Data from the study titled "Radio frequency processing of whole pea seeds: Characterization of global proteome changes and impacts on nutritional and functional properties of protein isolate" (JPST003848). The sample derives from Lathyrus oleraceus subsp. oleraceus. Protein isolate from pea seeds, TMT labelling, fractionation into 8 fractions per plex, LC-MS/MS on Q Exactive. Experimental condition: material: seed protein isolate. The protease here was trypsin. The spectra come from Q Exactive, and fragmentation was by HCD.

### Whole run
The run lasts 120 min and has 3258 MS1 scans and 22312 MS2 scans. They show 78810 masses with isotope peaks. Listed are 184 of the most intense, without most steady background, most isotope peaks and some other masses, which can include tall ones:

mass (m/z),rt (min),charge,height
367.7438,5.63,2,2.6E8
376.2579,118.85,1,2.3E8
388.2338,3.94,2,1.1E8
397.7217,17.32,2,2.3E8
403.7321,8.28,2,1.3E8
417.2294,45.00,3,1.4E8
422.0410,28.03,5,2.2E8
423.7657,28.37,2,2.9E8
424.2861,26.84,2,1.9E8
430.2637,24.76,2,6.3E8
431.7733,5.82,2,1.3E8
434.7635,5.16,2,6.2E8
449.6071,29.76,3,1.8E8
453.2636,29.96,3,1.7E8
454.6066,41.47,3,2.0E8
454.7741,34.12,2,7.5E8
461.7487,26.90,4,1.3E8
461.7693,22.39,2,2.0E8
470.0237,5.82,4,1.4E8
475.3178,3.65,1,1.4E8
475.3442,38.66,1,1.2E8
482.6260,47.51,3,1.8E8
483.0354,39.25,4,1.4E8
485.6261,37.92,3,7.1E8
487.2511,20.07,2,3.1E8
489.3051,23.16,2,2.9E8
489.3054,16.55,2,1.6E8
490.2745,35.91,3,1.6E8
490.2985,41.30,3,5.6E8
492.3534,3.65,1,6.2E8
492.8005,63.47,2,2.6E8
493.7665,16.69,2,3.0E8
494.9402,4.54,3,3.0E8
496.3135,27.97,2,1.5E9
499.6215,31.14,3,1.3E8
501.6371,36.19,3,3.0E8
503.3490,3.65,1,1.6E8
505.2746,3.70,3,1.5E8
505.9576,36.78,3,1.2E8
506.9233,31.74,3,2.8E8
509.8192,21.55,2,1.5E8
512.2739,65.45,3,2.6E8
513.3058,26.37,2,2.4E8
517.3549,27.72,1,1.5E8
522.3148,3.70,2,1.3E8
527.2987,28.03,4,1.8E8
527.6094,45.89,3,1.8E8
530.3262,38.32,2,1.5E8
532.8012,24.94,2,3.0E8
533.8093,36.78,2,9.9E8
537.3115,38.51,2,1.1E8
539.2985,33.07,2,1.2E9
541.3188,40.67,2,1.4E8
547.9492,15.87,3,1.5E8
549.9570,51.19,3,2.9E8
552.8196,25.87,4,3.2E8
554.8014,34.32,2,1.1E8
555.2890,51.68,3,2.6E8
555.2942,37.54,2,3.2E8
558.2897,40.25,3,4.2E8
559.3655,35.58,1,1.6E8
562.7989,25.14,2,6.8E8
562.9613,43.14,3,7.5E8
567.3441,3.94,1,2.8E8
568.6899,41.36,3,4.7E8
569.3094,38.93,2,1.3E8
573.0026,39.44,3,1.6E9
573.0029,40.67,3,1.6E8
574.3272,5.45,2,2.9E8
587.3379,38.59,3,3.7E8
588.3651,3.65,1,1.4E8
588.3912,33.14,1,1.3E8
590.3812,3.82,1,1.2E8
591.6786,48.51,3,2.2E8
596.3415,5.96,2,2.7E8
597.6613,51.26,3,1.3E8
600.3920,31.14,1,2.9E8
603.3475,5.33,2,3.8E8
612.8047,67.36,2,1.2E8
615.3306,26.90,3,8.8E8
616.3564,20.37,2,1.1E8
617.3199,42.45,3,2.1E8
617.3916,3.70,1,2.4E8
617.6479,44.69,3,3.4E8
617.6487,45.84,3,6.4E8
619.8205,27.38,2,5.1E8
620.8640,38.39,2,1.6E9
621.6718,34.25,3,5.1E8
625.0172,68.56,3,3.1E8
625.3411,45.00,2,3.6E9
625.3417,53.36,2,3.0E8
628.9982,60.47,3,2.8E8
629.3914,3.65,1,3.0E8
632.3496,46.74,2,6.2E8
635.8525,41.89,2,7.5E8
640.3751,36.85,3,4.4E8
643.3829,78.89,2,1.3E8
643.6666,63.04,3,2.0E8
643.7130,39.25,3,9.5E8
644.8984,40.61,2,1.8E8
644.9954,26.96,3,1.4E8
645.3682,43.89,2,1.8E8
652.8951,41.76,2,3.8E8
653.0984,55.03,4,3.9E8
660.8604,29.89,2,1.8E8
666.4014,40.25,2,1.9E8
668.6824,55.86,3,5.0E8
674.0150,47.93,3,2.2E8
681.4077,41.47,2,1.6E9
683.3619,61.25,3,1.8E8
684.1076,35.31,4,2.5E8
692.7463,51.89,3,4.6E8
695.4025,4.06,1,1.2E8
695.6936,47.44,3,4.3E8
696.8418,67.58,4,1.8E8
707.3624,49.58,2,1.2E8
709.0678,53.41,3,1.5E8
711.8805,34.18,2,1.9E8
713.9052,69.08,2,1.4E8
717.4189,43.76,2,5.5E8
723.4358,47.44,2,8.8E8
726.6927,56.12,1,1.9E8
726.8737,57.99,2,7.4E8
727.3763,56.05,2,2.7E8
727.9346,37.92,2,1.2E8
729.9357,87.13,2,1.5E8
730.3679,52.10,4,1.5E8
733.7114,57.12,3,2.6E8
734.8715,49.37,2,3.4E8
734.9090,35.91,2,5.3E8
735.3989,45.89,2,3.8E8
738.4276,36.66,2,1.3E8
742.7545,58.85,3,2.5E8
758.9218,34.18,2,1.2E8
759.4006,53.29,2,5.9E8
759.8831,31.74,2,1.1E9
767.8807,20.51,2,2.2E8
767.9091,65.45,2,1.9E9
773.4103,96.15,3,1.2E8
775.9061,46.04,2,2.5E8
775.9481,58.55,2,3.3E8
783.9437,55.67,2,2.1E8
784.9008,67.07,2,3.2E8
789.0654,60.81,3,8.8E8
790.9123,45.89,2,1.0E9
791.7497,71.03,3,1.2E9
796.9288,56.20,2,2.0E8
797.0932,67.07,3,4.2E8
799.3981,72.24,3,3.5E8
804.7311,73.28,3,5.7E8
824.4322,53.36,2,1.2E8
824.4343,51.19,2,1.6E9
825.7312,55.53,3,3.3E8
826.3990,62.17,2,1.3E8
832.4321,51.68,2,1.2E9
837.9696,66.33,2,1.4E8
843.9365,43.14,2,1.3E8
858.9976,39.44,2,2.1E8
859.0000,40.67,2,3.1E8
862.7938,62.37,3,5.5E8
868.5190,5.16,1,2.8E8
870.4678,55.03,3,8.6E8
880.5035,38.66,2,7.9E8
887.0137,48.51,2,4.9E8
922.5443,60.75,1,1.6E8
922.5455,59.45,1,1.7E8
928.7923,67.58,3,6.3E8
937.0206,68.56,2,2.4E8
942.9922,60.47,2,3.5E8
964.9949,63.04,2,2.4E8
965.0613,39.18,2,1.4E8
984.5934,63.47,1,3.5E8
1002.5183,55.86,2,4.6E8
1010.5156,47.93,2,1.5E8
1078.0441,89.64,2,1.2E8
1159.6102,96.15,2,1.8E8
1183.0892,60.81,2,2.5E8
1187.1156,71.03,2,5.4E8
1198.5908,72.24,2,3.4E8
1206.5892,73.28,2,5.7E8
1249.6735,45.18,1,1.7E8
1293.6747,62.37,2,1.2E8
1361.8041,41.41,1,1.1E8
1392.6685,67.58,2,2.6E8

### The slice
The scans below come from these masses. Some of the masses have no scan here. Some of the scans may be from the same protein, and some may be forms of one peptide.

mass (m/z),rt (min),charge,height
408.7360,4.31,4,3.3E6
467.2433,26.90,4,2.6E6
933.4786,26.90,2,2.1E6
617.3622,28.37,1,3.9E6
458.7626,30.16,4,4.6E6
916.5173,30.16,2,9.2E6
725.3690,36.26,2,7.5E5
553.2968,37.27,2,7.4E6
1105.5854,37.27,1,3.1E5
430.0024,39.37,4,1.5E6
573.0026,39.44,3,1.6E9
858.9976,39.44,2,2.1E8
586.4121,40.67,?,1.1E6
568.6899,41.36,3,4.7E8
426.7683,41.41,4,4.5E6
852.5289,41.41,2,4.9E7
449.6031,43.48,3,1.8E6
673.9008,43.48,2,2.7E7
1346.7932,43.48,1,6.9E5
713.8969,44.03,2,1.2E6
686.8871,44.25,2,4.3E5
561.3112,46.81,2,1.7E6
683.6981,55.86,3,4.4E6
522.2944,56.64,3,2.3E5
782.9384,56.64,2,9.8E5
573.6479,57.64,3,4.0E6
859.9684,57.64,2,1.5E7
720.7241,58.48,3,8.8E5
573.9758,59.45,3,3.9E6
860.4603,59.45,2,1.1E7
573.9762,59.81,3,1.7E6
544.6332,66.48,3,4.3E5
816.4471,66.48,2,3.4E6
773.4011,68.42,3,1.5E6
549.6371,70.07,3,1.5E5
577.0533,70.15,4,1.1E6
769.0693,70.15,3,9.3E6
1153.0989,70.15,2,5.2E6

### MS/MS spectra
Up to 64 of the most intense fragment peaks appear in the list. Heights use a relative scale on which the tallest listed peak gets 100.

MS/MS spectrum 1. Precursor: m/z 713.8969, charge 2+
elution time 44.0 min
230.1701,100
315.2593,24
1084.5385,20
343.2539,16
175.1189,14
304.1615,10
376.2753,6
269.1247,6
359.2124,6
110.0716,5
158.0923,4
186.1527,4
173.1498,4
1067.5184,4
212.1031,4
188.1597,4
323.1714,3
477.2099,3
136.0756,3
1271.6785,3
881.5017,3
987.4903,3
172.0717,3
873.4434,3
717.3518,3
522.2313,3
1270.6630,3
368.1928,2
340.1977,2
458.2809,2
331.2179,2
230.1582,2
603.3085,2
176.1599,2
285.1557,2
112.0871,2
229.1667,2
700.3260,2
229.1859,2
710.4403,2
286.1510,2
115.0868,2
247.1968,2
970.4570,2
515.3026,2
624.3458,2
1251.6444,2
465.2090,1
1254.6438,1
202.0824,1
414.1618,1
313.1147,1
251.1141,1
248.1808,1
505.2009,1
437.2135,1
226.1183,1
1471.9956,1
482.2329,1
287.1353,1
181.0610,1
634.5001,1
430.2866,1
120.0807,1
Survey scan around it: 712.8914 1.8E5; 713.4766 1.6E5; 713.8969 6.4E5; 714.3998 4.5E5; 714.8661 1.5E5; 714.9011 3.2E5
Peptide candidates: {"(+229.16)-IPNGVNGIEER": "high"}
Source protein: dihydropyrimidinase (KIW84_020585, A0A9D4Y6S0)
Fragment assignments: 112.0871 immonium R-17; 158.0923 y1-17; 175.1189 y1; 230.1701 tag ion; 269.1247 internal PNG; 285.1557 internal NGI; 286.1510 y2-18; 287.1353 y2-17; 304.1615 y2; 315.2593 a1; 343.2539 b1; 368.1928 internal PNGV; 482.2329 internal PNGVN; 603.3085 y5; 700.3260 y6-17; 710.4403 b5; 717.3518 y6; 873.4434 y8; 881.5017 b7; 970.4570 y9-17; 987.4903 y9; 1067.5184 y10-17; 1084.5385 y10

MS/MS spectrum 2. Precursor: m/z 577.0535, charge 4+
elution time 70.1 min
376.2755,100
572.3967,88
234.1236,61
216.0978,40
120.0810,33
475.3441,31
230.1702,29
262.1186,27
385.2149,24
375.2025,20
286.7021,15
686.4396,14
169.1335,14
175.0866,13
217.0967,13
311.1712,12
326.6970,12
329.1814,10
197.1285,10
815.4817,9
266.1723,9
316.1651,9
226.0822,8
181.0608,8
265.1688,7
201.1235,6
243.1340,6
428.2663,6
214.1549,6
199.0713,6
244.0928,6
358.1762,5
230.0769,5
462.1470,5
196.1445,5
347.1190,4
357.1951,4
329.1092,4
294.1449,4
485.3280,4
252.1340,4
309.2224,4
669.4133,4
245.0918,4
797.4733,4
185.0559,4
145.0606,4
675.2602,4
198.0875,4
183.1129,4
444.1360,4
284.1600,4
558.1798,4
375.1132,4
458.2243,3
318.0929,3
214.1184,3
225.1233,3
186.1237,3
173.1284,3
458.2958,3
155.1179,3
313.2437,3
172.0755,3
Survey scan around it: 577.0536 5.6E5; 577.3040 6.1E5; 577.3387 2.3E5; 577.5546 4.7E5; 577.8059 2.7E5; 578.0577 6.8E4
Peptide candidates: {"NFLSGSDDNVISQIENPVK(+229.16)": "fairly high"}
Source protein: Convicilin (cvc, Q9M3X6)
Fragment assignments: 120.0810 immonium F; 145.0606 internal SG; 169.1335 internal PV-28; 173.1284 internal LS-28; 183.1129 internal LS-18; 186.1237 internal NV-28; 197.1285 internal PV; 198.0875 internal SQ-18; 201.1235 internal LS; 214.1184 internal NV; 216.0978 internal SQ; 225.1233 internal IE-18; 226.0822 internal EN-18; 230.0769 internal DN; 230.1702 tag ion; 234.1236 a2; 243.1340 internal IE; 244.0928 internal EN; 245.0918 b2-17; 262.1186 b2; 286.7021 y3^2+; 311.1712 internal NPV; 318.0929 internal SDD; 329.1814 internal ISQ; 347.1190 internal SGSD; 357.1951 b3-18; 358.1762 b3-17; 375.1132 internal GSDD; 375.2025 b3; 376.2755 y1; 458.2243 internal SQIE; 475.3441 y2; 572.3967 y3; 669.4133 y4-17; 686.4396 y4; 797.4733 y5-18; 815.4817 y5

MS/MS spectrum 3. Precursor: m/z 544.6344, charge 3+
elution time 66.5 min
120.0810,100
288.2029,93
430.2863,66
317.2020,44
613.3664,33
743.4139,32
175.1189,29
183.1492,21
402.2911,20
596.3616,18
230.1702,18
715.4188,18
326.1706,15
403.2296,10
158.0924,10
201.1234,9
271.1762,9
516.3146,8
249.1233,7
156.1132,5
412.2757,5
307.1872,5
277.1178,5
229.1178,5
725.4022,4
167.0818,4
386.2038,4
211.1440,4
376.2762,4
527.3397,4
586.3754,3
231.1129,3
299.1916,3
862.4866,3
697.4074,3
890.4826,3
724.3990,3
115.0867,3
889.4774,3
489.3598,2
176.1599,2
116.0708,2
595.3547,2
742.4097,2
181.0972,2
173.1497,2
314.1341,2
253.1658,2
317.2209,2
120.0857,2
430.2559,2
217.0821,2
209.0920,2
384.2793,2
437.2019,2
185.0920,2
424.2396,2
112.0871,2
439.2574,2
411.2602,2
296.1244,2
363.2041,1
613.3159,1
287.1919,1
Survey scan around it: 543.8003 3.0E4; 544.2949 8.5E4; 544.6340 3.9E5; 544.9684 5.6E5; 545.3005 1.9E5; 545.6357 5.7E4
Peptide candidates: {"(+229.16)-SLPSEFEPIN(+0.98)LR": "high"}
Source protein: Convicilin (cvc, Q9M3X6)
Fragment assignments: 112.0871 immonium R-17; 120.0810 immonium F; 158.0924 y1-17; 167.0818 internal PS-18; 175.1189 y1; 183.1492 internal LP-28; 185.0920 internal PS; 201.1234 internal IN(+0.98)-28; 211.1440 internal LP; 217.0821 internal SE; 229.1178 internal IN(+0.98); 230.1702 tag ion; 249.1233 internal EF-28; 271.1762 y2-17; 277.1178 internal EF; 288.2029 y2; 296.1244 internal PSE-18; 307.1872 y5^2+; 314.1341 internal PSE; 317.2020 b1; 326.1706 internal PIN(+0.98); 386.2038 y3-17; 402.2911 a2; 403.2296 y3; 412.2757 b2-18; 430.2863 b2; 439.2574 internal PIN(+0.98)L; 516.3146 y4; 527.3397 b3; 596.3616 b4-18; 613.3664 y5; 715.4188 a5; 724.3990 y6-18; 725.4022 b5-18; 742.4097 y6; 743.4139 b5; 862.4866 a6; 889.4774 y7; 890.4826 b6

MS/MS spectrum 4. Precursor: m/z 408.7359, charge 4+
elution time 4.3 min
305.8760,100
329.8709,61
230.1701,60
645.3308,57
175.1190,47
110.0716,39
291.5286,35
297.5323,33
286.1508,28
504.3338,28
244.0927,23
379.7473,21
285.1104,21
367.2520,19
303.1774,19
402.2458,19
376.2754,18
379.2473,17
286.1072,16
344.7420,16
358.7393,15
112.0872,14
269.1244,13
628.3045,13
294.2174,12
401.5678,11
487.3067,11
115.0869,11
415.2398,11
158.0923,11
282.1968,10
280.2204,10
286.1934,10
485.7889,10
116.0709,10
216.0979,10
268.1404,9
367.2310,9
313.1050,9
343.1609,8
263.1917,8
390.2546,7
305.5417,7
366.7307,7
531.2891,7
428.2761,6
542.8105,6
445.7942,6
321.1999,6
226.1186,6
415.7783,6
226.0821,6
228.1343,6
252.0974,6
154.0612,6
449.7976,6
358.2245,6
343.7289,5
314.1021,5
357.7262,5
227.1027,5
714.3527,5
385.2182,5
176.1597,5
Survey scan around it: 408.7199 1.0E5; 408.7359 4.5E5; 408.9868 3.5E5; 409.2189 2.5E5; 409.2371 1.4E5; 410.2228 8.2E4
Peptide candidates: {"(+229.16)-K(+229.16)ER(+0.98)NNEVQR": "low", "(+229.16)-K(+229.16)ERN(+0.98)NEVQR": "low"}
Too few site-determining ions to place the modification firmly.
Source protein: Convicilin (cvc, Q9M3X6)
Fragment assignments (first sequence): 112.0872 immonium R-17; 158.0923 y1-17; 175.1190 y1; 230.1701 tag ion; 286.1508 y2-17; 294.2174 b1^2+; 303.1774 y2; 329.8709 b4^3+; 343.1609 internal NEV; 358.7393 b2^2+; 385.2182 y3-17; 402.2458 y3; 428.2761 b3-18^2+; 485.7889 b4-17^2+; 531.2891 y4; 542.8105 b5-17^2+; 628.3045 y5-17; 645.3308 y5

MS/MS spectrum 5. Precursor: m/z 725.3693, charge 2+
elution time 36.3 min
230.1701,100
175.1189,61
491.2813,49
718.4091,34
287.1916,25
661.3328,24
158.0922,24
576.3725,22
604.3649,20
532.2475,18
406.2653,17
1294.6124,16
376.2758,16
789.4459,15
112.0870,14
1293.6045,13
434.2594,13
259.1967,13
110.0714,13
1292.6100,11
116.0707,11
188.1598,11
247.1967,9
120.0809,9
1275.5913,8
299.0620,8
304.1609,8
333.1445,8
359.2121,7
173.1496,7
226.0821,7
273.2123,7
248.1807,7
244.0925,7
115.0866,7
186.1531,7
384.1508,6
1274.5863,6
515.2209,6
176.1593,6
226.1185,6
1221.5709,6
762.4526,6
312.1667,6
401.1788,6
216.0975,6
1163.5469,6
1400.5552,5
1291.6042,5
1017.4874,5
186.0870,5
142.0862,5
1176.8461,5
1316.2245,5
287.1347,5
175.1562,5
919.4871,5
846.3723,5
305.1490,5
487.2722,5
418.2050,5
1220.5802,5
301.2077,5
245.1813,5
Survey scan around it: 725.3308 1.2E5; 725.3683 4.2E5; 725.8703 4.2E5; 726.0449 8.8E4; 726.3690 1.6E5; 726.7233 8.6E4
Peptide candidates: {"(+229.16)-GFGINAENNER": "high"}
Source protein: Convicilin (cvc, Q9M3X6)
Fragment assignments: 112.0870 immonium R-17; 120.0809 immonium F; 158.0922 y1-17; 175.1189 y1; 186.0870 internal NA; 216.0975 internal EN-28; 226.0821 internal EN-18; 230.1701 tag ion; 244.0925 internal EN; 259.1967 a1; 287.1347 y2-17; 287.1916 b1; 304.1609 y2; 401.1788 y3-17; 406.2653 a2; 418.2050 y3; 434.2594 b2; 491.2813 b3; 515.2209 y4-17; 532.2475 y4; 576.3725 a4; 604.3649 b4; 718.4091 b5; 789.4459 b6; 846.3723 y7; 1163.5469 y10

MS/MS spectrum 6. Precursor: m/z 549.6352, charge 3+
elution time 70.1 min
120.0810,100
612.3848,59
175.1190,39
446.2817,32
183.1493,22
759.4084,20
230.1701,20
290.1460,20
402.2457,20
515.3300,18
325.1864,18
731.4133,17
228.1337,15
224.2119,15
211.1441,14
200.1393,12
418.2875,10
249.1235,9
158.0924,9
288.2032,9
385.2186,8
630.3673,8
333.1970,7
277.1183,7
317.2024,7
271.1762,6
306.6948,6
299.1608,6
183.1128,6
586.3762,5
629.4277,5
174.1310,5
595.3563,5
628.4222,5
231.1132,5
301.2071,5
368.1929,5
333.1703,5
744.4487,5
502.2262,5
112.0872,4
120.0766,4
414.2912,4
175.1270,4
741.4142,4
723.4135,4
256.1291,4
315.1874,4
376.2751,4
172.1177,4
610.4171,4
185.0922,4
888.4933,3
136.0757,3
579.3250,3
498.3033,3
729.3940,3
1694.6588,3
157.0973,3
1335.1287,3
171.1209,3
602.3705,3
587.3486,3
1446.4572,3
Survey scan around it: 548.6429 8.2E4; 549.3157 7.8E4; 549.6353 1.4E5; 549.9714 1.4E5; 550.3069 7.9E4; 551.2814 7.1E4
Peptide candidates: not identified

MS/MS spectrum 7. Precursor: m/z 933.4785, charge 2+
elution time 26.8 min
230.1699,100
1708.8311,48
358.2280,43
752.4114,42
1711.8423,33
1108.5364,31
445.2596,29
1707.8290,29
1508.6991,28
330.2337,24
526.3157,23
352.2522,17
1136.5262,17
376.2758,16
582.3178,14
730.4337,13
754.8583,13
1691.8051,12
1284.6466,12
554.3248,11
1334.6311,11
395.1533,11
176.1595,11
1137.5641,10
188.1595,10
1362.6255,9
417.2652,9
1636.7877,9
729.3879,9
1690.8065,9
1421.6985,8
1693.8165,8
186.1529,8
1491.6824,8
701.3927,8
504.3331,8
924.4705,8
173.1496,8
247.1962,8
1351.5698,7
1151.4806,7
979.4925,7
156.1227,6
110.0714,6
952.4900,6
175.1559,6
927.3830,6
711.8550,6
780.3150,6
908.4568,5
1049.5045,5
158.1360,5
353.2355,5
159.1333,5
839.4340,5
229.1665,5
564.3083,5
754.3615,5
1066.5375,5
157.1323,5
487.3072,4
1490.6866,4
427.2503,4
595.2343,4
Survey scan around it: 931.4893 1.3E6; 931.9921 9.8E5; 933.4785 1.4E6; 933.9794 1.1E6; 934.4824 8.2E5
Peptide candidates: {"(+229.16)-QSHFANAEPEQK(+229.16) with a sodium ion in place of a proton (+21.982 Da); the site is not settled": "fairly high"}
Source protein: Convicilin (cvc, Q9M3X6)
Fragment assignments: 110.0714 immonium H; 230.1699 tag ion; 330.2337 a1; 358.2280 b1; 376.2758 y1; 417.2652 a2; 427.2503 b2-18; 445.2596 b2; 487.3072 y2-17; 504.3331 y2; 554.3248 a3; 564.3083 b3-18; 582.3178 b3; 701.3927 a4; 729.3879 b4; 730.4337 y4; 754.8583 y11^2+; 924.4705 precursor-18^2+; 952.4900 y6; 1049.5045 y7-17; 1066.5375 y7; 1108.5364 a8; 1136.5262 b8; 1137.5641 y8; 1284.6466 y9; 1334.6311 a10; 1362.6255 b10; 1421.6985 y10; 1490.6866 b11

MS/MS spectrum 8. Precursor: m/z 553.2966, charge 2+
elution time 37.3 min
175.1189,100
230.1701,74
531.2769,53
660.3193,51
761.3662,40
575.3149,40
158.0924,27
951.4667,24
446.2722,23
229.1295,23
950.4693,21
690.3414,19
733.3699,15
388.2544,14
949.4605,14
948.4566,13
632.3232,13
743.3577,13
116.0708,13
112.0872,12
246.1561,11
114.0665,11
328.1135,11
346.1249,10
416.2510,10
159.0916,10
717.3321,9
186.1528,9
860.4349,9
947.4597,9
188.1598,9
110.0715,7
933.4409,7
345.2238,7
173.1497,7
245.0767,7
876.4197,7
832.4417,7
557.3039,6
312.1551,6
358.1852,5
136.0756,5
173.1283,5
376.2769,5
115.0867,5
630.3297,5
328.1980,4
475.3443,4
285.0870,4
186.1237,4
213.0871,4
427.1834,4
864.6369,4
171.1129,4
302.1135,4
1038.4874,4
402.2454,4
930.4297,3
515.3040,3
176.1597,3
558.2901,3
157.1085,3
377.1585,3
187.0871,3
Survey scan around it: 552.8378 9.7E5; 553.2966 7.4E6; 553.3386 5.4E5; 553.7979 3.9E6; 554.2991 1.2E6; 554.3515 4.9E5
Peptide candidates: {"(+229.16)-WDETVAR": "high"}
Source protein: dihydropyrimidinase (KIW84_020585, A0A9D4Y6S0)
Fragment assignments: 112.0872 immonium R-17; 157.1085 y1-18; 158.0924 y1-17; 159.0916 immonium W; 171.1129 internal VA; 175.1189 y1; 229.1295 y2-17; 230.1701 tag ion; 245.0767 internal DE; 246.1561 y2; 328.1135 internal DET-18; 328.1980 y3-17; 345.2238 y3; 346.1249 internal DET; 388.2544 a1; 416.2510 b1; 446.2722 y4; 531.2769 b2; 557.3039 y5-18; 558.2901 y5-17; 575.3149 y5; 632.3232 a3; 660.3193 b3; 690.3414 y6; 733.3699 a4; 743.3577 b4-18; 761.3662 b4; 832.4417 a5; 860.4349 b5

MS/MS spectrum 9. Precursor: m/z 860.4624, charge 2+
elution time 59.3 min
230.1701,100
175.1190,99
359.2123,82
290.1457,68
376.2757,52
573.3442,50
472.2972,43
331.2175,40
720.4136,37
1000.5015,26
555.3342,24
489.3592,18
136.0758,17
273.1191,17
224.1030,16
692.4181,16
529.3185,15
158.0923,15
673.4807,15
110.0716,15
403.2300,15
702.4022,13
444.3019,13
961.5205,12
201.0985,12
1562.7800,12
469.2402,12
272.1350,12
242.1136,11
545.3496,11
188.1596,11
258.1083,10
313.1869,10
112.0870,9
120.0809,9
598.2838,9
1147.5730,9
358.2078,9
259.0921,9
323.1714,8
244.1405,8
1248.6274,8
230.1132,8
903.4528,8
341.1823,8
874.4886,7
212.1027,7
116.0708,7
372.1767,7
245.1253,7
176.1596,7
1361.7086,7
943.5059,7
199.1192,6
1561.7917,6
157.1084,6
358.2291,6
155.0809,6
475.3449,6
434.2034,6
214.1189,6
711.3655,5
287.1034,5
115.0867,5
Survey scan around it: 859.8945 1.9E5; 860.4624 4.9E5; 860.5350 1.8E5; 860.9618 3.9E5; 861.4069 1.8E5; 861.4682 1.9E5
Peptide candidates: {"(+229.16)-ELTFPGSVQEIN(+0.98)R": "high"}
Source protein: Convicilin (cvc, Q9M3X6)
Fragment assignments: 112.0870 immonium R-17; 120.0809 immonium F; 155.0809 internal PG; 157.1084 y1-18; 158.0923 y1-17; 175.1190 y1; 224.1030 internal PGS-18; 230.1132 internal QE-28; 230.1701 tag ion; 242.1136 internal PGS; 258.1083 internal QE; 272.1350 y2-18; 273.1191 y2-17; 290.1457 y2; 331.2175 a1; 341.1823 internal PGSV; 359.2123 b1; 403.2300 y3; 444.3019 a2; 469.2402 internal PGSVQ; 472.2972 b2; 545.3496 a3; 555.3342 b3-18; 573.3442 b3; 598.2838 internal PGSVQE; 692.4181 a4; 702.4022 b4-18; 720.4136 b4; 874.4886 b6; 903.4528 y8; 943.5059 b7-18; 961.5205 b7; 1000.5015 y9; 1147.5730 y10; 1248.6274 y11; 1361.7086 y12

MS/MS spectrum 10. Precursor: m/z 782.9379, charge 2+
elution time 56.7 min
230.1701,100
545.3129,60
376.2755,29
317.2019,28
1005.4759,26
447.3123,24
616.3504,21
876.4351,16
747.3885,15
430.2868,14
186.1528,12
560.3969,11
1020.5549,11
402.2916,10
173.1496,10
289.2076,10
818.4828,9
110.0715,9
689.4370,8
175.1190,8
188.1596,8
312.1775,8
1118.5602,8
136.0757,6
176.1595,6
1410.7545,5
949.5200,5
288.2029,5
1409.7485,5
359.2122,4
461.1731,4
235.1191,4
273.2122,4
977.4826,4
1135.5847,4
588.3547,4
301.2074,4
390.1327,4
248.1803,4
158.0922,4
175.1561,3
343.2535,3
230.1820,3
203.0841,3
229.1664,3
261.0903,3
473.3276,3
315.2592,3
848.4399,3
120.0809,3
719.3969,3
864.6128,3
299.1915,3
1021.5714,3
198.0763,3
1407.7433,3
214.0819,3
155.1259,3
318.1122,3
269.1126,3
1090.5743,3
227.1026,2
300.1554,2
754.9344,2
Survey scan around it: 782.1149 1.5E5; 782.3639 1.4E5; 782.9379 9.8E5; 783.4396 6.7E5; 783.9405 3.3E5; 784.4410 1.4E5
Peptide candidates: {"(+229.16)-SIDAMEEIAK(+229.16)": "high"}
Source protein: dihydropyrimidinase (KIW84_020585, A0A9D4Y6S0)
Fragment assignments: 203.0841 internal AM; 230.1701 tag ion; 261.0903 internal ME; 289.2076 a1; 300.1554 internal IDA; 317.2019 b1; 318.1122 internal DAM; 376.2755 y1; 390.1327 internal MEE; 402.2916 a2; 430.2868 b2; 447.3123 y2; 461.1731 internal AMEE; 545.3129 b3; 560.3969 y3; 588.3547 a4; 616.3504 b4; 689.4370 y4; 719.3969 a5; 747.3885 b5; 818.4828 y5; 848.4399 a6; 876.4351 b6; 949.5200 y6; 977.4826 a7; 1005.4759 b7; 1020.5549 y7; 1118.5602 b8; 1135.5847 y8

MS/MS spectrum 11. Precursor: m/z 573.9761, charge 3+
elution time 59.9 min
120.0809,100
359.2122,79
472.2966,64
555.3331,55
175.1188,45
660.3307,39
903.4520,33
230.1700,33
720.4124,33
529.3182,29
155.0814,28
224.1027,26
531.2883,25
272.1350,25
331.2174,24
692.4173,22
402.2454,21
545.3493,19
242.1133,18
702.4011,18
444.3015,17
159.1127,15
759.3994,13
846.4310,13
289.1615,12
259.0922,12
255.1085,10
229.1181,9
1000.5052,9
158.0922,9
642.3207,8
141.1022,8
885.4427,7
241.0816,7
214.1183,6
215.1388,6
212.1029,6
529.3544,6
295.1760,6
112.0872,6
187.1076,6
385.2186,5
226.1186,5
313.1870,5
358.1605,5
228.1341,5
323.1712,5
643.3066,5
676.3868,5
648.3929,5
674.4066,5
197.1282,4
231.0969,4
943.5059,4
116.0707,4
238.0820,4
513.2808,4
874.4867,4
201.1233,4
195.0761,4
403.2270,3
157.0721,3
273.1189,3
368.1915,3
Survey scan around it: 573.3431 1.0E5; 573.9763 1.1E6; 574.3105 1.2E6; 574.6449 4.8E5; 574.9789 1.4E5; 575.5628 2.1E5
The same neutral mass as scan 9, at another charge. A modification may sit on another residue here, which would move the fragments between the two sites. Recurring here: scan 9's b1, b2, b4, b6, y1, y8 and y9.
Peptide candidates: {"(+229.16)-ELTFPGSVQ(+0.98)EINR": "high"}
Source protein: Convicilin (cvc, Q9M3X6)
Fragment assignments: 112.0872 immonium R-17; 120.0809 immonium F; 155.0814 internal PG; 158.0922 y1-17; 159.1127 internal SV-28; 175.1188 y1; 187.1076 internal SV; 197.1282 internal LT-18; 201.1233 internal VQ(+0.98)-28; 215.1388 internal LT; 224.1027 internal PGS-18; 228.1341 internal IN; 229.1181 internal VQ(+0.98); 230.1700 tag ion; 231.0969 internal Q(+0.98)E-28; 241.0816 internal Q(+0.98)E-18; 242.1133 internal PGS; 259.0922 internal Q(+0.98)E; 272.1350 y2-17; 289.1615 y2; 331.2174 a1; 358.1605 internal VQ(+0.98)E; 359.2122 b1; 385.2186 y3-17; 402.2454 y3; 444.3015 a2; 472.2966 b2; 513.2808 y4-18; 531.2883 y4; 545.3493 a3; 555.3331 b3-18; 642.3207 y5-18; 643.3066 y5-17; 660.3307 y5; 692.4173 a4; 702.4011 b4-18; 720.4124 b4; 759.3994 y6; 846.4310 y7; 874.4867 b6; 885.4427 y8-18; 903.4520 y8; 943.5059 b7-18; 1000.5052 y9

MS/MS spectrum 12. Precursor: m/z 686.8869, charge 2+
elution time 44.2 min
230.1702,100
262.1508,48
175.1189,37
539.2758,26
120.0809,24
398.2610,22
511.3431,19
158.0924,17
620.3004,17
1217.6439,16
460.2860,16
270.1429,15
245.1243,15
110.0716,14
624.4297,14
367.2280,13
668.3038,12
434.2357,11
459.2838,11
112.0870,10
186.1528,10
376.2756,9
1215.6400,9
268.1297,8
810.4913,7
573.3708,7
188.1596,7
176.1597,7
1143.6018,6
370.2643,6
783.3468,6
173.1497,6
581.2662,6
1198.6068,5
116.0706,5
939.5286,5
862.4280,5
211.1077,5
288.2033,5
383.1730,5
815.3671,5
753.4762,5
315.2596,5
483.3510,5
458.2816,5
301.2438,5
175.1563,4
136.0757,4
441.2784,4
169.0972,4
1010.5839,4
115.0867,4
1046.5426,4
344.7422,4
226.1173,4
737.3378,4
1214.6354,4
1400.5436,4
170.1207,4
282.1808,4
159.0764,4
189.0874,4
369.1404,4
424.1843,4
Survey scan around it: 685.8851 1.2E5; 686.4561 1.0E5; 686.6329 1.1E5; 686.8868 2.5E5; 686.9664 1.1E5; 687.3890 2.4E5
Peptide candidates: {"(+229.16)-PALLEGEATSR": "high"}
Source protein: a variant or close relative of dihydropyrimidinase (KIW84_020585, A0A9D4Y6S0)
Fragment assignments: 112.0870 immonium R-17; 158.0924 y1-17; 175.1189 y1; 230.1702 tag ion; 245.1243 y2-17; 262.1508 y2; 370.2643 a2; 398.2610 b2; 434.2357 y4; 483.3510 a3; 511.3431 b3; 620.3004 y6; 624.4297 b4; 753.4762 b5; 810.4913 b6; 862.4280 y8; 939.5286 b7; 1010.5839 b8; 1046.5426 y10

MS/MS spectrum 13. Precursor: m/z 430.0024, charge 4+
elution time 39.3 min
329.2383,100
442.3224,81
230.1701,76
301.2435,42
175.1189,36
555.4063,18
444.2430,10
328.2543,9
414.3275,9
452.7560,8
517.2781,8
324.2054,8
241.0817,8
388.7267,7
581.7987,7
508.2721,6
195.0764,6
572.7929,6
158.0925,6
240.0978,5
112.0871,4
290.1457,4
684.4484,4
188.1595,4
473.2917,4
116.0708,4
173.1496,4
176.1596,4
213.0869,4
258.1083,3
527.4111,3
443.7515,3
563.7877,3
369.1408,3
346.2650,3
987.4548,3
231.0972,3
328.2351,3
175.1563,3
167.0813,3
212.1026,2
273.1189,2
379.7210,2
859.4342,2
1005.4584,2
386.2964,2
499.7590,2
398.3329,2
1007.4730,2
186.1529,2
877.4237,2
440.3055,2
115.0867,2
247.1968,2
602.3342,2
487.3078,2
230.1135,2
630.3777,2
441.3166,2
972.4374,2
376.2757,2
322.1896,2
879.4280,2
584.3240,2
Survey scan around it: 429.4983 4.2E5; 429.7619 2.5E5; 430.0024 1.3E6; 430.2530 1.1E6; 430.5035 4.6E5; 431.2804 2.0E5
Peptide candidates: {"(+229.16)-VLLEEQEK(+229.16)DR": "high"}
Source protein: Convicilin (cvc, Q9M3X6)
Fragment assignments: 112.0871 immonium R-17; 158.0925 y1-17; 175.1189 y1; 230.1135 internal EQ-28; 230.1701 tag ion; 240.0978 internal EQ-18; 258.1083 internal EQ; 273.1189 y2-17; 290.1457 y2; 301.2435 a1; 324.2054 y3^2+; 329.2383 b1; 379.7210 y4-18^2+; 388.7267 y4^2+; 414.3275 a2; 442.3224 b2; 443.7515 y5-18^2+; 444.2430 y5-17^2+; 452.7560 y5^2+; 473.2917 internal K(+229.16)D; 487.3078 internal EK(+229.16); 508.2721 y6-18^2+; 517.2781 y6^2+; 527.4111 a3; 555.4063 b3; 572.7929 y7-18^2+; 581.7987 y7^2+; 584.3240 internal EK(+229.16)D-18; 602.3342 internal EK(+229.16)D; 630.3777 y3-17; 684.4484 b4

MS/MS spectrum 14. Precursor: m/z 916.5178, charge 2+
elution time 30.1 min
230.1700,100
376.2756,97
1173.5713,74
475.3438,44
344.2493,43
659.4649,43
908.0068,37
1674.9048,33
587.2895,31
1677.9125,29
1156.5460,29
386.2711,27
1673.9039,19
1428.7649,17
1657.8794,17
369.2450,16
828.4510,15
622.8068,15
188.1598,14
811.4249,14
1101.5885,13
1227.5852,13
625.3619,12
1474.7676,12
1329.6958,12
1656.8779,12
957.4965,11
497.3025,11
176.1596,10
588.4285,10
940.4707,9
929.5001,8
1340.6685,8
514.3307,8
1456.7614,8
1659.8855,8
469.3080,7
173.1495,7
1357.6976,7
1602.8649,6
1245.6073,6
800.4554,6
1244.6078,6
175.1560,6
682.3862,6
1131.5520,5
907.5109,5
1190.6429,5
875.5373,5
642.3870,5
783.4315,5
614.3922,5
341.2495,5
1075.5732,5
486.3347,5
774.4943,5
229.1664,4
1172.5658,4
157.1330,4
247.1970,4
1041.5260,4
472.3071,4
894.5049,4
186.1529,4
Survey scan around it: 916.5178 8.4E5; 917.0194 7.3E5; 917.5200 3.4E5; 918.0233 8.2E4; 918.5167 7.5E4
Peptide candidates: {"(+229.16)-RQQGEETDAIVK(+229.16)": "high"}
Source protein: Convicilin (cvc, Q9M3X6)
Fragment assignments: 230.1700 tag ion; 376.2756 y1; 386.2711 b1; 475.3438 y2; 486.3347 a2; 497.3025 b2-17; 514.3307 b2; 587.2895 b8^2+; 588.4285 y3; 614.3922 a3; 622.8068 b9^2+; 625.3619 b3-17; 642.3870 b3; 659.4649 y4; 682.3862 b4-17; 774.4943 y5; 800.4554 a5; 811.4249 b5-17; 828.4510 b5; 875.5373 y6; 907.5109 precursor-18^2+; 908.0068 precursor-17^2+; 929.5001 a6; 940.4707 b6-17; 957.4965 b6; 1041.5260 b7-17; 1156.5460 b8-17; 1173.5713 b8; 1190.6429 y9; 1227.5852 b9-17; 1244.6078 b9; 1245.6073 b9 isotope; 1329.6958 a10; 1340.6685 b10-17; 1357.6976 b10; 1428.7649 y11-18; 1456.7614 b11

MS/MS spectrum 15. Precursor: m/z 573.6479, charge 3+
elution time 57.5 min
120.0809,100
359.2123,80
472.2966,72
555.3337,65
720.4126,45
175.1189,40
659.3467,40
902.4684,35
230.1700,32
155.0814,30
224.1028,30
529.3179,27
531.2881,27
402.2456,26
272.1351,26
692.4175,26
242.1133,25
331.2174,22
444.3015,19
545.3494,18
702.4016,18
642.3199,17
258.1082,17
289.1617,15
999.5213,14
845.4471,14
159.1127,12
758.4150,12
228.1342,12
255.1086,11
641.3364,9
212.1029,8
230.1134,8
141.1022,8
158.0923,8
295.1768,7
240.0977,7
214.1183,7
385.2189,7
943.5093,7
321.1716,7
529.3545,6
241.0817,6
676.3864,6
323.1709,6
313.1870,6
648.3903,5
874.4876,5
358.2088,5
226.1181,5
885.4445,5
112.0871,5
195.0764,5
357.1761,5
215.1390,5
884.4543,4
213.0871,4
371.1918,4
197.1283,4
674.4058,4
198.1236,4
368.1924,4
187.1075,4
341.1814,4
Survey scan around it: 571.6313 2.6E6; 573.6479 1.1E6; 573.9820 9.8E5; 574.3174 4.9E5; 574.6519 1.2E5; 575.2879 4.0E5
Relative to scan 11, this peptide measures about 0.98 Da lighter. The peaks in common include that scan's b1, b2, b4, b6, y1, y2, y3 and y4. Moved by the same mass: scan 11's y5 to 659.3467, y6 to 758.4150, y7 to 845.4471, y8 to 902.4684, y9 to 999.5213.
Peptide candidates: {"(+229.16)-ELTFPGSVQEINR": "high"}
Source protein: Convicilin (cvc, Q9M3X6)
Fragment assignments: 112.0871 immonium R-17; 120.0809 immonium F; 155.0814 internal PG; 158.0923 y1-17; 159.1127 internal SV-28; 175.1189 y1; 187.1075 internal SV; 197.1283 internal LT-18; 215.1390 internal LT; 224.1028 internal PGS-18; 228.1342 internal VQ; 230.1134 internal QE-28; 230.1700 tag ion; 240.0977 internal QE-18; 242.1133 internal PGS; 258.1082 internal QE; 272.1351 y2-17; 289.1617 y2; 321.1716 y5-18^2+; 331.2174 a1; 341.1814 internal PGSV; 357.1761 internal VQE; 359.2123 b1; 371.1918 internal QEI; 385.2189 y3-17; 402.2456 y3; 444.3015 a2; 472.2966 b2; 531.2881 y4; 545.3494 a3; 555.3337 b3-18; 641.3364 y5-18; 642.3199 y5-17; 659.3467 y5; 692.4175 a4; 702.4016 b4-18; 720.4126 b4; 758.4150 y6; 845.4471 y7; 874.4876 b6; 884.4543 y8-18; 885.4445 y8-17; 902.4684 y8; 943.5093 b7-18; 999.5213 y9

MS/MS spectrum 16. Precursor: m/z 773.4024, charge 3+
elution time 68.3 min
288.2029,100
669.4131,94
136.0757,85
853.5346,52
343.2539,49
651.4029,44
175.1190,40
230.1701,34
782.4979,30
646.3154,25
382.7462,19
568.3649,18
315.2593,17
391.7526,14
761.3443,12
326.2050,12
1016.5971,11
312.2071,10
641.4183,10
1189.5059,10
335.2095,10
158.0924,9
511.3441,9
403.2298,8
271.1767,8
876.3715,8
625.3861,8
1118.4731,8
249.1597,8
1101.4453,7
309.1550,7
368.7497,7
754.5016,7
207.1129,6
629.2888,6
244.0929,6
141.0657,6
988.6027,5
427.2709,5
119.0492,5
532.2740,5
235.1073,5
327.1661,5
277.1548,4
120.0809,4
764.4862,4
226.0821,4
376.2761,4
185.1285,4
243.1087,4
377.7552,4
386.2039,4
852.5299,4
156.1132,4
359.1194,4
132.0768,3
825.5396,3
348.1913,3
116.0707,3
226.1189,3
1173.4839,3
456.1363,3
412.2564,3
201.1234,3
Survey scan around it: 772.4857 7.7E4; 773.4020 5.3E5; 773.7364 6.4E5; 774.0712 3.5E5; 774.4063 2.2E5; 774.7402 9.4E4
Peptide candidates: {"(+229.16)-LPAGTIAYLANQDDNEDLR": "medium"}
Fragment assignments: 136.0757 immonium Y; 158.0924 y1-17; 175.1190 y1; 185.1285 internal IA; 207.1129 internal AY-28; 226.1189 internal PAG; 230.1701 tag ion; 235.1073 internal AY; 243.1087 internal NQ; 244.0929 internal QD; 249.1597 internal YL-28; 271.1767 y2-17; 277.1548 internal YL; 288.2029 y2; 315.2593 a1; 327.1661 internal PAGT; 343.2539 b1; 348.1913 internal IAY; 359.1194 internal QDD; 386.2039 y3-17; 403.2298 y3; 511.3441 b3; 532.2740 y4; 568.3649 b4; 629.2888 y5-17; 641.4183 a5; 646.3154 y5; 651.4029 b5-18; 669.4131 b5; 754.5016 a6; 761.3443 y6; 764.4862 b6-18; 782.4979 b6; 825.5396 a7; 853.5346 b7; 876.3715 y7; 988.6027 a8; 1016.5971 b8; 1101.4453 y9-17; 1118.4731 y9; 1189.5059 y10

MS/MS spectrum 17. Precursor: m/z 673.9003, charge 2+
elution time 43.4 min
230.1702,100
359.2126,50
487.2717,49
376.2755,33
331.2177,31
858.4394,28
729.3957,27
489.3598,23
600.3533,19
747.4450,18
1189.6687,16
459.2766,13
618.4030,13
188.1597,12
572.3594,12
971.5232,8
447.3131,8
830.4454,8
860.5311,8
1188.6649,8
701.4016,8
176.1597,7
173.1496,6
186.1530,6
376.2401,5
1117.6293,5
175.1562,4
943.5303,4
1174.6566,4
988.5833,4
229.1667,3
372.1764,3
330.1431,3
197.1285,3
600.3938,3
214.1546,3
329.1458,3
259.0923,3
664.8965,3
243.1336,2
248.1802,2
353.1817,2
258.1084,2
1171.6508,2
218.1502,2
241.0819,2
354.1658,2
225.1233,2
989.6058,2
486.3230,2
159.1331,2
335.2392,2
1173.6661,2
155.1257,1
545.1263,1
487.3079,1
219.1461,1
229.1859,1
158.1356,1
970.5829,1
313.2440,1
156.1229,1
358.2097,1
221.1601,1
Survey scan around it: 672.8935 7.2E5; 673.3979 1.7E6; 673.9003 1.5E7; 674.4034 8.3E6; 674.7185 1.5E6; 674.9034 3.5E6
Peptide candidates: {"(+229.16)-EQIEELK(+229.16)": "high"}
Source protein: Convicilin (cvc, Q9M3X6)
Fragment assignments: 225.1233 internal IE-18; 230.1702 tag ion; 241.0819 internal EE-18; 243.1336 internal IE; 259.0923 internal EE; 331.2177 a1; 354.1658 internal IEE-18; 359.2126 b1; 372.1764 internal IEE; 376.2755 y1; 459.2766 a2; 487.2717 b2; 489.3598 y2; 572.3594 a3; 600.3533 b3; 600.3938 y3-18; 618.4030 y3; 664.8965 precursor-18^2+; 701.4016 a4; 729.3957 b4; 747.4450 y4; 830.4454 a5; 858.4394 b5; 860.5311 y5; 943.5303 a6; 970.5829 y6-18; 971.5232 b6; 988.5833 y6

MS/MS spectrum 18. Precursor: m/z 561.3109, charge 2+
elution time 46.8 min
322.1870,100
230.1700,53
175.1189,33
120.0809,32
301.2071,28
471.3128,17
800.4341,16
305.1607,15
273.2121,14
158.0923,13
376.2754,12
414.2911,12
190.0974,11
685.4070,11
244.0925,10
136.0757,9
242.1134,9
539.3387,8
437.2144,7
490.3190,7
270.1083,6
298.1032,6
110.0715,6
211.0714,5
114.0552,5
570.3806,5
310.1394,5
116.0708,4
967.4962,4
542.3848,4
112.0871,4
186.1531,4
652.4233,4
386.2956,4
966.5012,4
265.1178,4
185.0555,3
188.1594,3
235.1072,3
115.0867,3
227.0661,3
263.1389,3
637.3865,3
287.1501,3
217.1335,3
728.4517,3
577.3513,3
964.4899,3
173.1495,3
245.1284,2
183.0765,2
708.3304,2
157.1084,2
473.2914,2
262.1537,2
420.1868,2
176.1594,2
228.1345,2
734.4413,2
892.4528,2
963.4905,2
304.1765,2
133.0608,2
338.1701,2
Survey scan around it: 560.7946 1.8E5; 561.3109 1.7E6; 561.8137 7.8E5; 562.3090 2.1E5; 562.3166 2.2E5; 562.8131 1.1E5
Peptide candidates: {"(+229.16)-ALGVDDFR": "high"}
Source protein: a variant or close relative of dihydropyrimidinase (KIW84_020585, A0A9D4Y6S0)
Fragment assignments: 112.0871 immonium R-17; 120.0809 immonium F; 157.1084 y1-18; 158.0923 y1-17; 175.1189 y1; 230.1700 tag ion; 273.2121 a1; 301.2071 b1; 304.1765 y2-18; 305.1607 y2-17; 322.1870 y2; 386.2956 a2; 414.2911 b2; 420.1868 y3-17; 437.2144 y3; 471.3128 b3; 542.3848 a4; 570.3806 b4; 685.4070 b5; 708.3304 y6; 800.4341 b6

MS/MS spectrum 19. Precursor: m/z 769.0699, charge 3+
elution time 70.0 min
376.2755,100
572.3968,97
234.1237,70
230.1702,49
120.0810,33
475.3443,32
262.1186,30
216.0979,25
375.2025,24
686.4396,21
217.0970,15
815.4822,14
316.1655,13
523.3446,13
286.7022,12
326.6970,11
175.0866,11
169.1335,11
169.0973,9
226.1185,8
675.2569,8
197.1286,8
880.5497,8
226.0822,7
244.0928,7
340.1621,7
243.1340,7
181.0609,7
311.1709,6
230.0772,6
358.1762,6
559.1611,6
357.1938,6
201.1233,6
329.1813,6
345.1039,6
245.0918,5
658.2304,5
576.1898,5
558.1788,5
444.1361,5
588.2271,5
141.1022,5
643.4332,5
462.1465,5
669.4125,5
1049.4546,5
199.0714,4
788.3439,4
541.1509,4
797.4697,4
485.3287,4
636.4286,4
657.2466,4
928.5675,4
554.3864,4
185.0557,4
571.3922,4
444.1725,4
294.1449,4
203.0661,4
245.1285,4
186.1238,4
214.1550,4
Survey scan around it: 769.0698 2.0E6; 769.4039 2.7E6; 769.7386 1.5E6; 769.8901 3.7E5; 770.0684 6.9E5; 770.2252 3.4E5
The same neutral mass as scan 2, at another charge and at about the same time. Recurring here: that scan's b2, b3, y1, y2, y3, y3^2+, y4 and y5.
Peptide candidates: {"NFLSGSDDNVISQIENPVK(+229.16)": "high"}
Source protein: Convicilin (cvc, Q9M3X6)
Fragment assignments: 120.0810 immonium F; 169.1335 internal PV-28; 185.0557 internal SD-18; 197.1286 internal PV; 201.1233 internal LS; 203.0661 internal SD; 216.0979 internal SQ; 226.0822 internal EN-18; 230.0772 internal DN; 230.1702 tag ion; 234.1237 a2; 243.1340 internal IE; 244.0928 internal EN; 245.0918 b2-17; 262.1186 b2; 286.7022 y3^2+; 311.1709 internal NPV; 329.1813 internal ISQ; 345.1039 internal DDN; 357.1938 b3-18; 358.1762 b3-17; 375.2025 b3; 376.2755 y1; 444.1725 internal DDNV; 475.3443 y2; 554.3864 y3-18; 572.3968 y3; 669.4125 y4-17; 686.4396 y4; 797.4697 y5-18; 815.4822 y5; 928.5675 y6; 1049.4546 b10

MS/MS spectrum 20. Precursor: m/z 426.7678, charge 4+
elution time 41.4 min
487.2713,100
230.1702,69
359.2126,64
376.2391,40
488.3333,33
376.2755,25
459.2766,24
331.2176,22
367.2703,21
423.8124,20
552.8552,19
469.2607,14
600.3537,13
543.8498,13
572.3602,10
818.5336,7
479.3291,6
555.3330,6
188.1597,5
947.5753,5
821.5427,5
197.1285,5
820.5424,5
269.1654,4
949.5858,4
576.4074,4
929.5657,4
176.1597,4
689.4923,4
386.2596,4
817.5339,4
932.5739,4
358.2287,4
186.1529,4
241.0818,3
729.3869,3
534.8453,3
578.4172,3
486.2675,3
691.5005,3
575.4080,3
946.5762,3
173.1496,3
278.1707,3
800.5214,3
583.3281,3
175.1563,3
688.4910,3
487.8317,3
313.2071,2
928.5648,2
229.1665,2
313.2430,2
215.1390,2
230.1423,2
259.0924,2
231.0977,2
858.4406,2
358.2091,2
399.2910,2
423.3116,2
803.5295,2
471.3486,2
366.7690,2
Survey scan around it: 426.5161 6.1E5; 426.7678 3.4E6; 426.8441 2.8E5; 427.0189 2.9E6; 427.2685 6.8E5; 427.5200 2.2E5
Compared with scan 17, the neutral mass is about 357.26 Da heavier. The peaks in common include that scan's b1, b2, b3, b5 and y1.
Peptide candidates: {"(+229.16)-EQIEELK(+229.16)K(+229.16)": "high"}
Source protein: Convicilin (cvc, Q9M3X6)
Fragment assignments: 230.1702 tag ion; 231.0977 internal EE-28; 241.0818 internal EE-18; 259.0924 internal EE; 331.2176 a1; 359.2126 b1; 367.2703 y2^2+; 376.2755 y1; 423.8124 y3^2+; 459.2766 a2; 469.2607 b2-18; 471.3486 internal LK(+229.16); 479.3291 y4-18^2+; 487.2713 b2; 488.3333 y4^2+; 543.8498 y5-18^2+; 552.8552 y5^2+; 572.3602 a3; 583.3281 b3-17; 600.3537 b3; 858.4406 b5

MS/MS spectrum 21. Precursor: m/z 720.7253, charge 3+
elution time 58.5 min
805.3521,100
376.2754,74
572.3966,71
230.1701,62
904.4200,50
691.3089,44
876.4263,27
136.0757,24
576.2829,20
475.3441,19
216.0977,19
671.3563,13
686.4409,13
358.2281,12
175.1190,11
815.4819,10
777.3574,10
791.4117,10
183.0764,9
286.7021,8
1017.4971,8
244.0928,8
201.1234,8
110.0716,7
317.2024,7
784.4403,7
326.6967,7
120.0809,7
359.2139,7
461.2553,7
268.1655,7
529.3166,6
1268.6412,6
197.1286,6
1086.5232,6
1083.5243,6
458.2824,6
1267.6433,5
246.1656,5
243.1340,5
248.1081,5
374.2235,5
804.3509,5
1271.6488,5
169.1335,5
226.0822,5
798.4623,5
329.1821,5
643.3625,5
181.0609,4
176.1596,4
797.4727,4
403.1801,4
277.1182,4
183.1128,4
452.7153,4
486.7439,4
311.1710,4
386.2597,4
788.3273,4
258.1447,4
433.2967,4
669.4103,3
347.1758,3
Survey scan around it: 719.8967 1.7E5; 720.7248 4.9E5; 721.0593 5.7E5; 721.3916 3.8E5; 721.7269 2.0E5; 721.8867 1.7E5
Compared with scan 2, the neutral mass is about 145.03 Da lighter. Shared peaks include that scan's y1, y2, y3, y3^2+, y4 and y5.
Peptide candidates: {"(+229.16)-SGSDDNVISQIENPVK(+229.16)": "high"}
Source protein: Convicilin (cvc, Q9M3X6)
Fragment assignments: 169.1335 internal PV-28; 183.1128 internal IS-18; 197.1286 internal PV; 201.1234 internal IS; 216.0977 internal SQ; 226.0822 internal EN-18; 230.1701 tag ion; 243.1340 internal IE; 244.0928 internal EN; 286.7021 y3^2+; 311.1710 internal NPV; 317.2024 b1; 329.1821 internal ISQ; 374.2235 b2; 376.2754 y1; 461.2553 b3; 475.3441 y2; 572.3966 y3; 576.2829 b4; 669.4103 y4-17; 686.4409 y4; 691.3089 b5; 777.3574 a6; 788.3273 b6-17; 797.4727 y5-18; 798.4623 y5-17; 805.3521 b6; 815.4819 y5; 876.4263 a7; 904.4200 b7; 1017.4971 b8; 1086.5232 b9-18

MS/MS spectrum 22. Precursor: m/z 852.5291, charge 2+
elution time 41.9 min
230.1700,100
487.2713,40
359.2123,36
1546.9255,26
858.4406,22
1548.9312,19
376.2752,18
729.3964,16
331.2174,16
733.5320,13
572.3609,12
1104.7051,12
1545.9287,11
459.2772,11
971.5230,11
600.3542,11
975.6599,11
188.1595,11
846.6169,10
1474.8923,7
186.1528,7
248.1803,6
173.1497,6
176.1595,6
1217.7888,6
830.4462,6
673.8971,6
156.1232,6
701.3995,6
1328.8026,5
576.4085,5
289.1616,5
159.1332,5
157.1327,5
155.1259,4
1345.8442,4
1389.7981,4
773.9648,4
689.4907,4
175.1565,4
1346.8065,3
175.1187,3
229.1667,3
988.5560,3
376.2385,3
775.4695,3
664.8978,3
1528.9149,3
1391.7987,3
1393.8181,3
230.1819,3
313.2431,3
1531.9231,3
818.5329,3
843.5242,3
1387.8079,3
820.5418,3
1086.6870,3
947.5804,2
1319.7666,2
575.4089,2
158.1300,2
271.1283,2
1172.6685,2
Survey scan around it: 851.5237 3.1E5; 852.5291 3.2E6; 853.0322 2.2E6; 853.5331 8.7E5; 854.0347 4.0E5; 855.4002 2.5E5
Same neutral mass as scan 20, at another charge and at about the same time. The peaks in common include that scan's b1, b2, b3, b5 and y1.
Peptide candidates: {"(+229.16)-EQIEELK(+229.16)K(+229.16)": "high"}
Source protein: Convicilin (cvc, Q9M3X6)
Fragment assignments: 230.1700 tag ion; 331.2174 a1; 359.2123 b1; 376.2752 y1; 459.2772 a2; 487.2713 b2; 572.3609 a3; 600.3542 b3; 664.8978 b7^2+; 701.3995 a4; 729.3964 b4; 733.5320 y2; 830.4462 a5; 843.5242 precursor-18^2+; 846.6169 y3; 858.4406 b5; 971.5230 b6; 975.6599 y4; 1086.6870 y5-18; 1104.7051 y5; 1217.7888 y6; 1345.8442 y7

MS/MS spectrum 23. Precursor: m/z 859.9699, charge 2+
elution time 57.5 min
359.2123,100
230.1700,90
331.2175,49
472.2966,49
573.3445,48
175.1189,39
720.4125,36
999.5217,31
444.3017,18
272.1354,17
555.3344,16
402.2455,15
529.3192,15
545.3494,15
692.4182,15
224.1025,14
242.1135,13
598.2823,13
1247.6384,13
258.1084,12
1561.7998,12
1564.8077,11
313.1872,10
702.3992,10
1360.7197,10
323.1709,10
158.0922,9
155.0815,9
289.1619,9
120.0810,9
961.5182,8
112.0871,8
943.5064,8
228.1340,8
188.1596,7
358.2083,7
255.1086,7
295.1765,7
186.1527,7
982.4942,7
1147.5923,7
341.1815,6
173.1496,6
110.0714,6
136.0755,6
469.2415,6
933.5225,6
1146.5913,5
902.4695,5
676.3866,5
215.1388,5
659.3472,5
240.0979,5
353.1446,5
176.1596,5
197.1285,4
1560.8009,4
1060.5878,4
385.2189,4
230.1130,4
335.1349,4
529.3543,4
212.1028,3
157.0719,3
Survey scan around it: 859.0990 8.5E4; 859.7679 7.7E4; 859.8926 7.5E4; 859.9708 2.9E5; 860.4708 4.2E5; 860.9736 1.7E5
The same neutral mass as scan 15, at another charge and at about the same time. The peaks in common include scan 15's b2, b4, y1, y2, y3, y5, y8 and y9.
Peptide candidates: {"(+229.16)-ELTFPGSVQEINR": "high"}
Source protein: Convicilin (cvc, Q9M3X6)
Fragment assignments: 112.0871 immonium R-17; 120.0810 immonium F; 155.0815 internal PG; 158.0922 y1-17; 175.1189 y1; 197.1285 internal LT-18; 215.1388 internal LT; 224.1025 internal PGS-18; 228.1340 internal VQ; 230.1130 internal QE-28; 230.1700 tag ion; 240.0979 internal QE-18; 242.1135 internal PGS; 258.1084 internal QE; 272.1354 y2-17; 289.1619 y2; 331.2175 a1; 341.1815 internal PGSV; 359.2123 b1; 385.2189 y3-17; 402.2455 y3; 444.3017 a2; 469.2415 internal PGSVQ; 472.2966 b2; 545.3494 a3; 555.3344 b3-18; 573.3445 b3; 598.2823 internal PGSVQE; 659.3472 y5; 692.4182 a4; 702.3992 b4-18; 720.4125 b4; 902.4695 y8; 933.5225 a7; 943.5064 b7-18; 961.5182 b7; 982.4942 y9-17; 999.5217 y9; 1060.5878 b8; 1146.5913 y10; 1147.5923 y10 isotope; 1247.6384 y11; 1360.7197 y12

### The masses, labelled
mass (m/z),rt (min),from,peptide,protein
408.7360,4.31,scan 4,(+229.16)-K(+229.16)ER(+0.98)NNEVQR (site uncertain),cvc
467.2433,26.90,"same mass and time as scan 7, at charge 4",(+229.16)-QSHFANAEPEQK(+229.16) with a sodium ion in place of a proton (+21.982 Da) (unlocalised),cvc
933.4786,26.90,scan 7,"(+229.16)-QSHFANAEPEQK(+229.16) plus a sodium ion in place of a proton (+21.982 Da), site not determined",cvc
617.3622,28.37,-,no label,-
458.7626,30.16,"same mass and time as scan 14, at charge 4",(+229.16)-RQQGEETDAIVK(+229.16),cvc
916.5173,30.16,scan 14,(+229.16)-RQQGEETDAIVK(+229.16),cvc
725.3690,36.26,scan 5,(+229.16)-GFGINAENNER,cvc
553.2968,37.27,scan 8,(+229.16)-WDETVAR,dihydropyrimidinase (A0A9D4Y6S0)
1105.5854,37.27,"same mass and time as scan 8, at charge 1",(+229.16)-WDETVAR,dihydropyrimidinase (A0A9D4Y6S0)
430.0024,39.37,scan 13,(+229.16)-VLLEEQEK(+229.16)DR,cvc
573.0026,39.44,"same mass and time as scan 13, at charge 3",(+229.16)-VLLEEQEK(+229.16)DR,cvc
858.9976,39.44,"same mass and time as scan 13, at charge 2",(+229.16)-VLLEEQEK(+229.16)DR,cvc
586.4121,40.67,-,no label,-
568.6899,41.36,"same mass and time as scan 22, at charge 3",(+229.16)-EQIEELK(+229.16)K(+229.16),cvc
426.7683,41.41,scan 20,(+229.16)-EQIEELK(+229.16)K(+229.16),cvc
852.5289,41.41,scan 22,(+229.16)-EQIEELK(+229.16)K(+229.16),cvc
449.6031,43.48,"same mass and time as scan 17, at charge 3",(+229.16)-EQIEELK(+229.16),cvc
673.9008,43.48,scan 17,(+229.16)-EQIEELK(+229.16),cvc
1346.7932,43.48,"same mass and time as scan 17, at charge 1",(+229.16)-EQIEELK(+229.16),cvc
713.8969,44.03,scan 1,(+229.16)-IPNGVNGIEER,dihydropyrimidinase (A0A9D4Y6S0)
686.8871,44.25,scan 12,(+229.16)-PALLEGEATSR,a variant or close relative of dihydropyrimidinase (A0A9D4Y6S0)
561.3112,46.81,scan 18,(+229.16)-ALGVDDFR,a variant or close relative of dihydropyrimidinase (A0A9D4Y6S0)
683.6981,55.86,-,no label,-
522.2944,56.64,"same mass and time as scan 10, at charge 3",(+229.16)-SIDAMEEIAK(+229.16),dihydropyrimidinase (A0A9D4Y6S0)
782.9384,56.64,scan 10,(+229.16)-SIDAMEEIAK(+229.16),dihydropyrimidinase (A0A9D4Y6S0)
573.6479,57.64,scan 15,(+229.16)-ELTFPGSVQEINR,cvc
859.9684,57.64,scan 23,(+229.16)-ELTFPGSVQEINR,cvc
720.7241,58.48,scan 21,(+229.16)-SGSDDNVISQIENPVK(+229.16),cvc
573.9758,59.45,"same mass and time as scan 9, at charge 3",(+229.16)-ELTFPGSVQEIN(+0.98)R,cvc
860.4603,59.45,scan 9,(+229.16)-ELTFPGSVQEIN(+0.98)R,cvc
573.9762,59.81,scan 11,(+229.16)-ELTFPGSVQ(+0.98)EINR,cvc
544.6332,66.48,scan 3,(+229.16)-SLPSEFEPIN(+0.98)LR,cvc
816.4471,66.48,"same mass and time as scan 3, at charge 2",(+229.16)-SLPSEFEPIN(+0.98)LR,cvc
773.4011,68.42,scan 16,(+229.16)-LPAGTIAYLANQDDNEDLR (uncertain),-
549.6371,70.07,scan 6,no label,-
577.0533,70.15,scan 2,NFLSGSDDNVISQIENPVK(+229.16),cvc
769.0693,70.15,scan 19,NFLSGSDDNVISQIENPVK(+229.16),cvc
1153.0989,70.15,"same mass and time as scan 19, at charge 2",NFLSGSDDNVISQIENPVK(+229.16),cvc

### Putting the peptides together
- Scans 1, 8, 10, 12 and 18: 5 peptides of dihydropyrimidinase (KIW84_020585, A0A9D4Y6S0) or of its close relatives.
- Scans 2, 3, 4, 5, 7, 9, 11, 13, 14, 15, 17, 19, 20, 21, 22 and 23: 11 peptides of Convicilin (cvc, Q9M3X6). These scans cover residues 361-370, 373-384, 388-395, 404-415, 495-503, 534-576 and 583-594 of its 613 residues.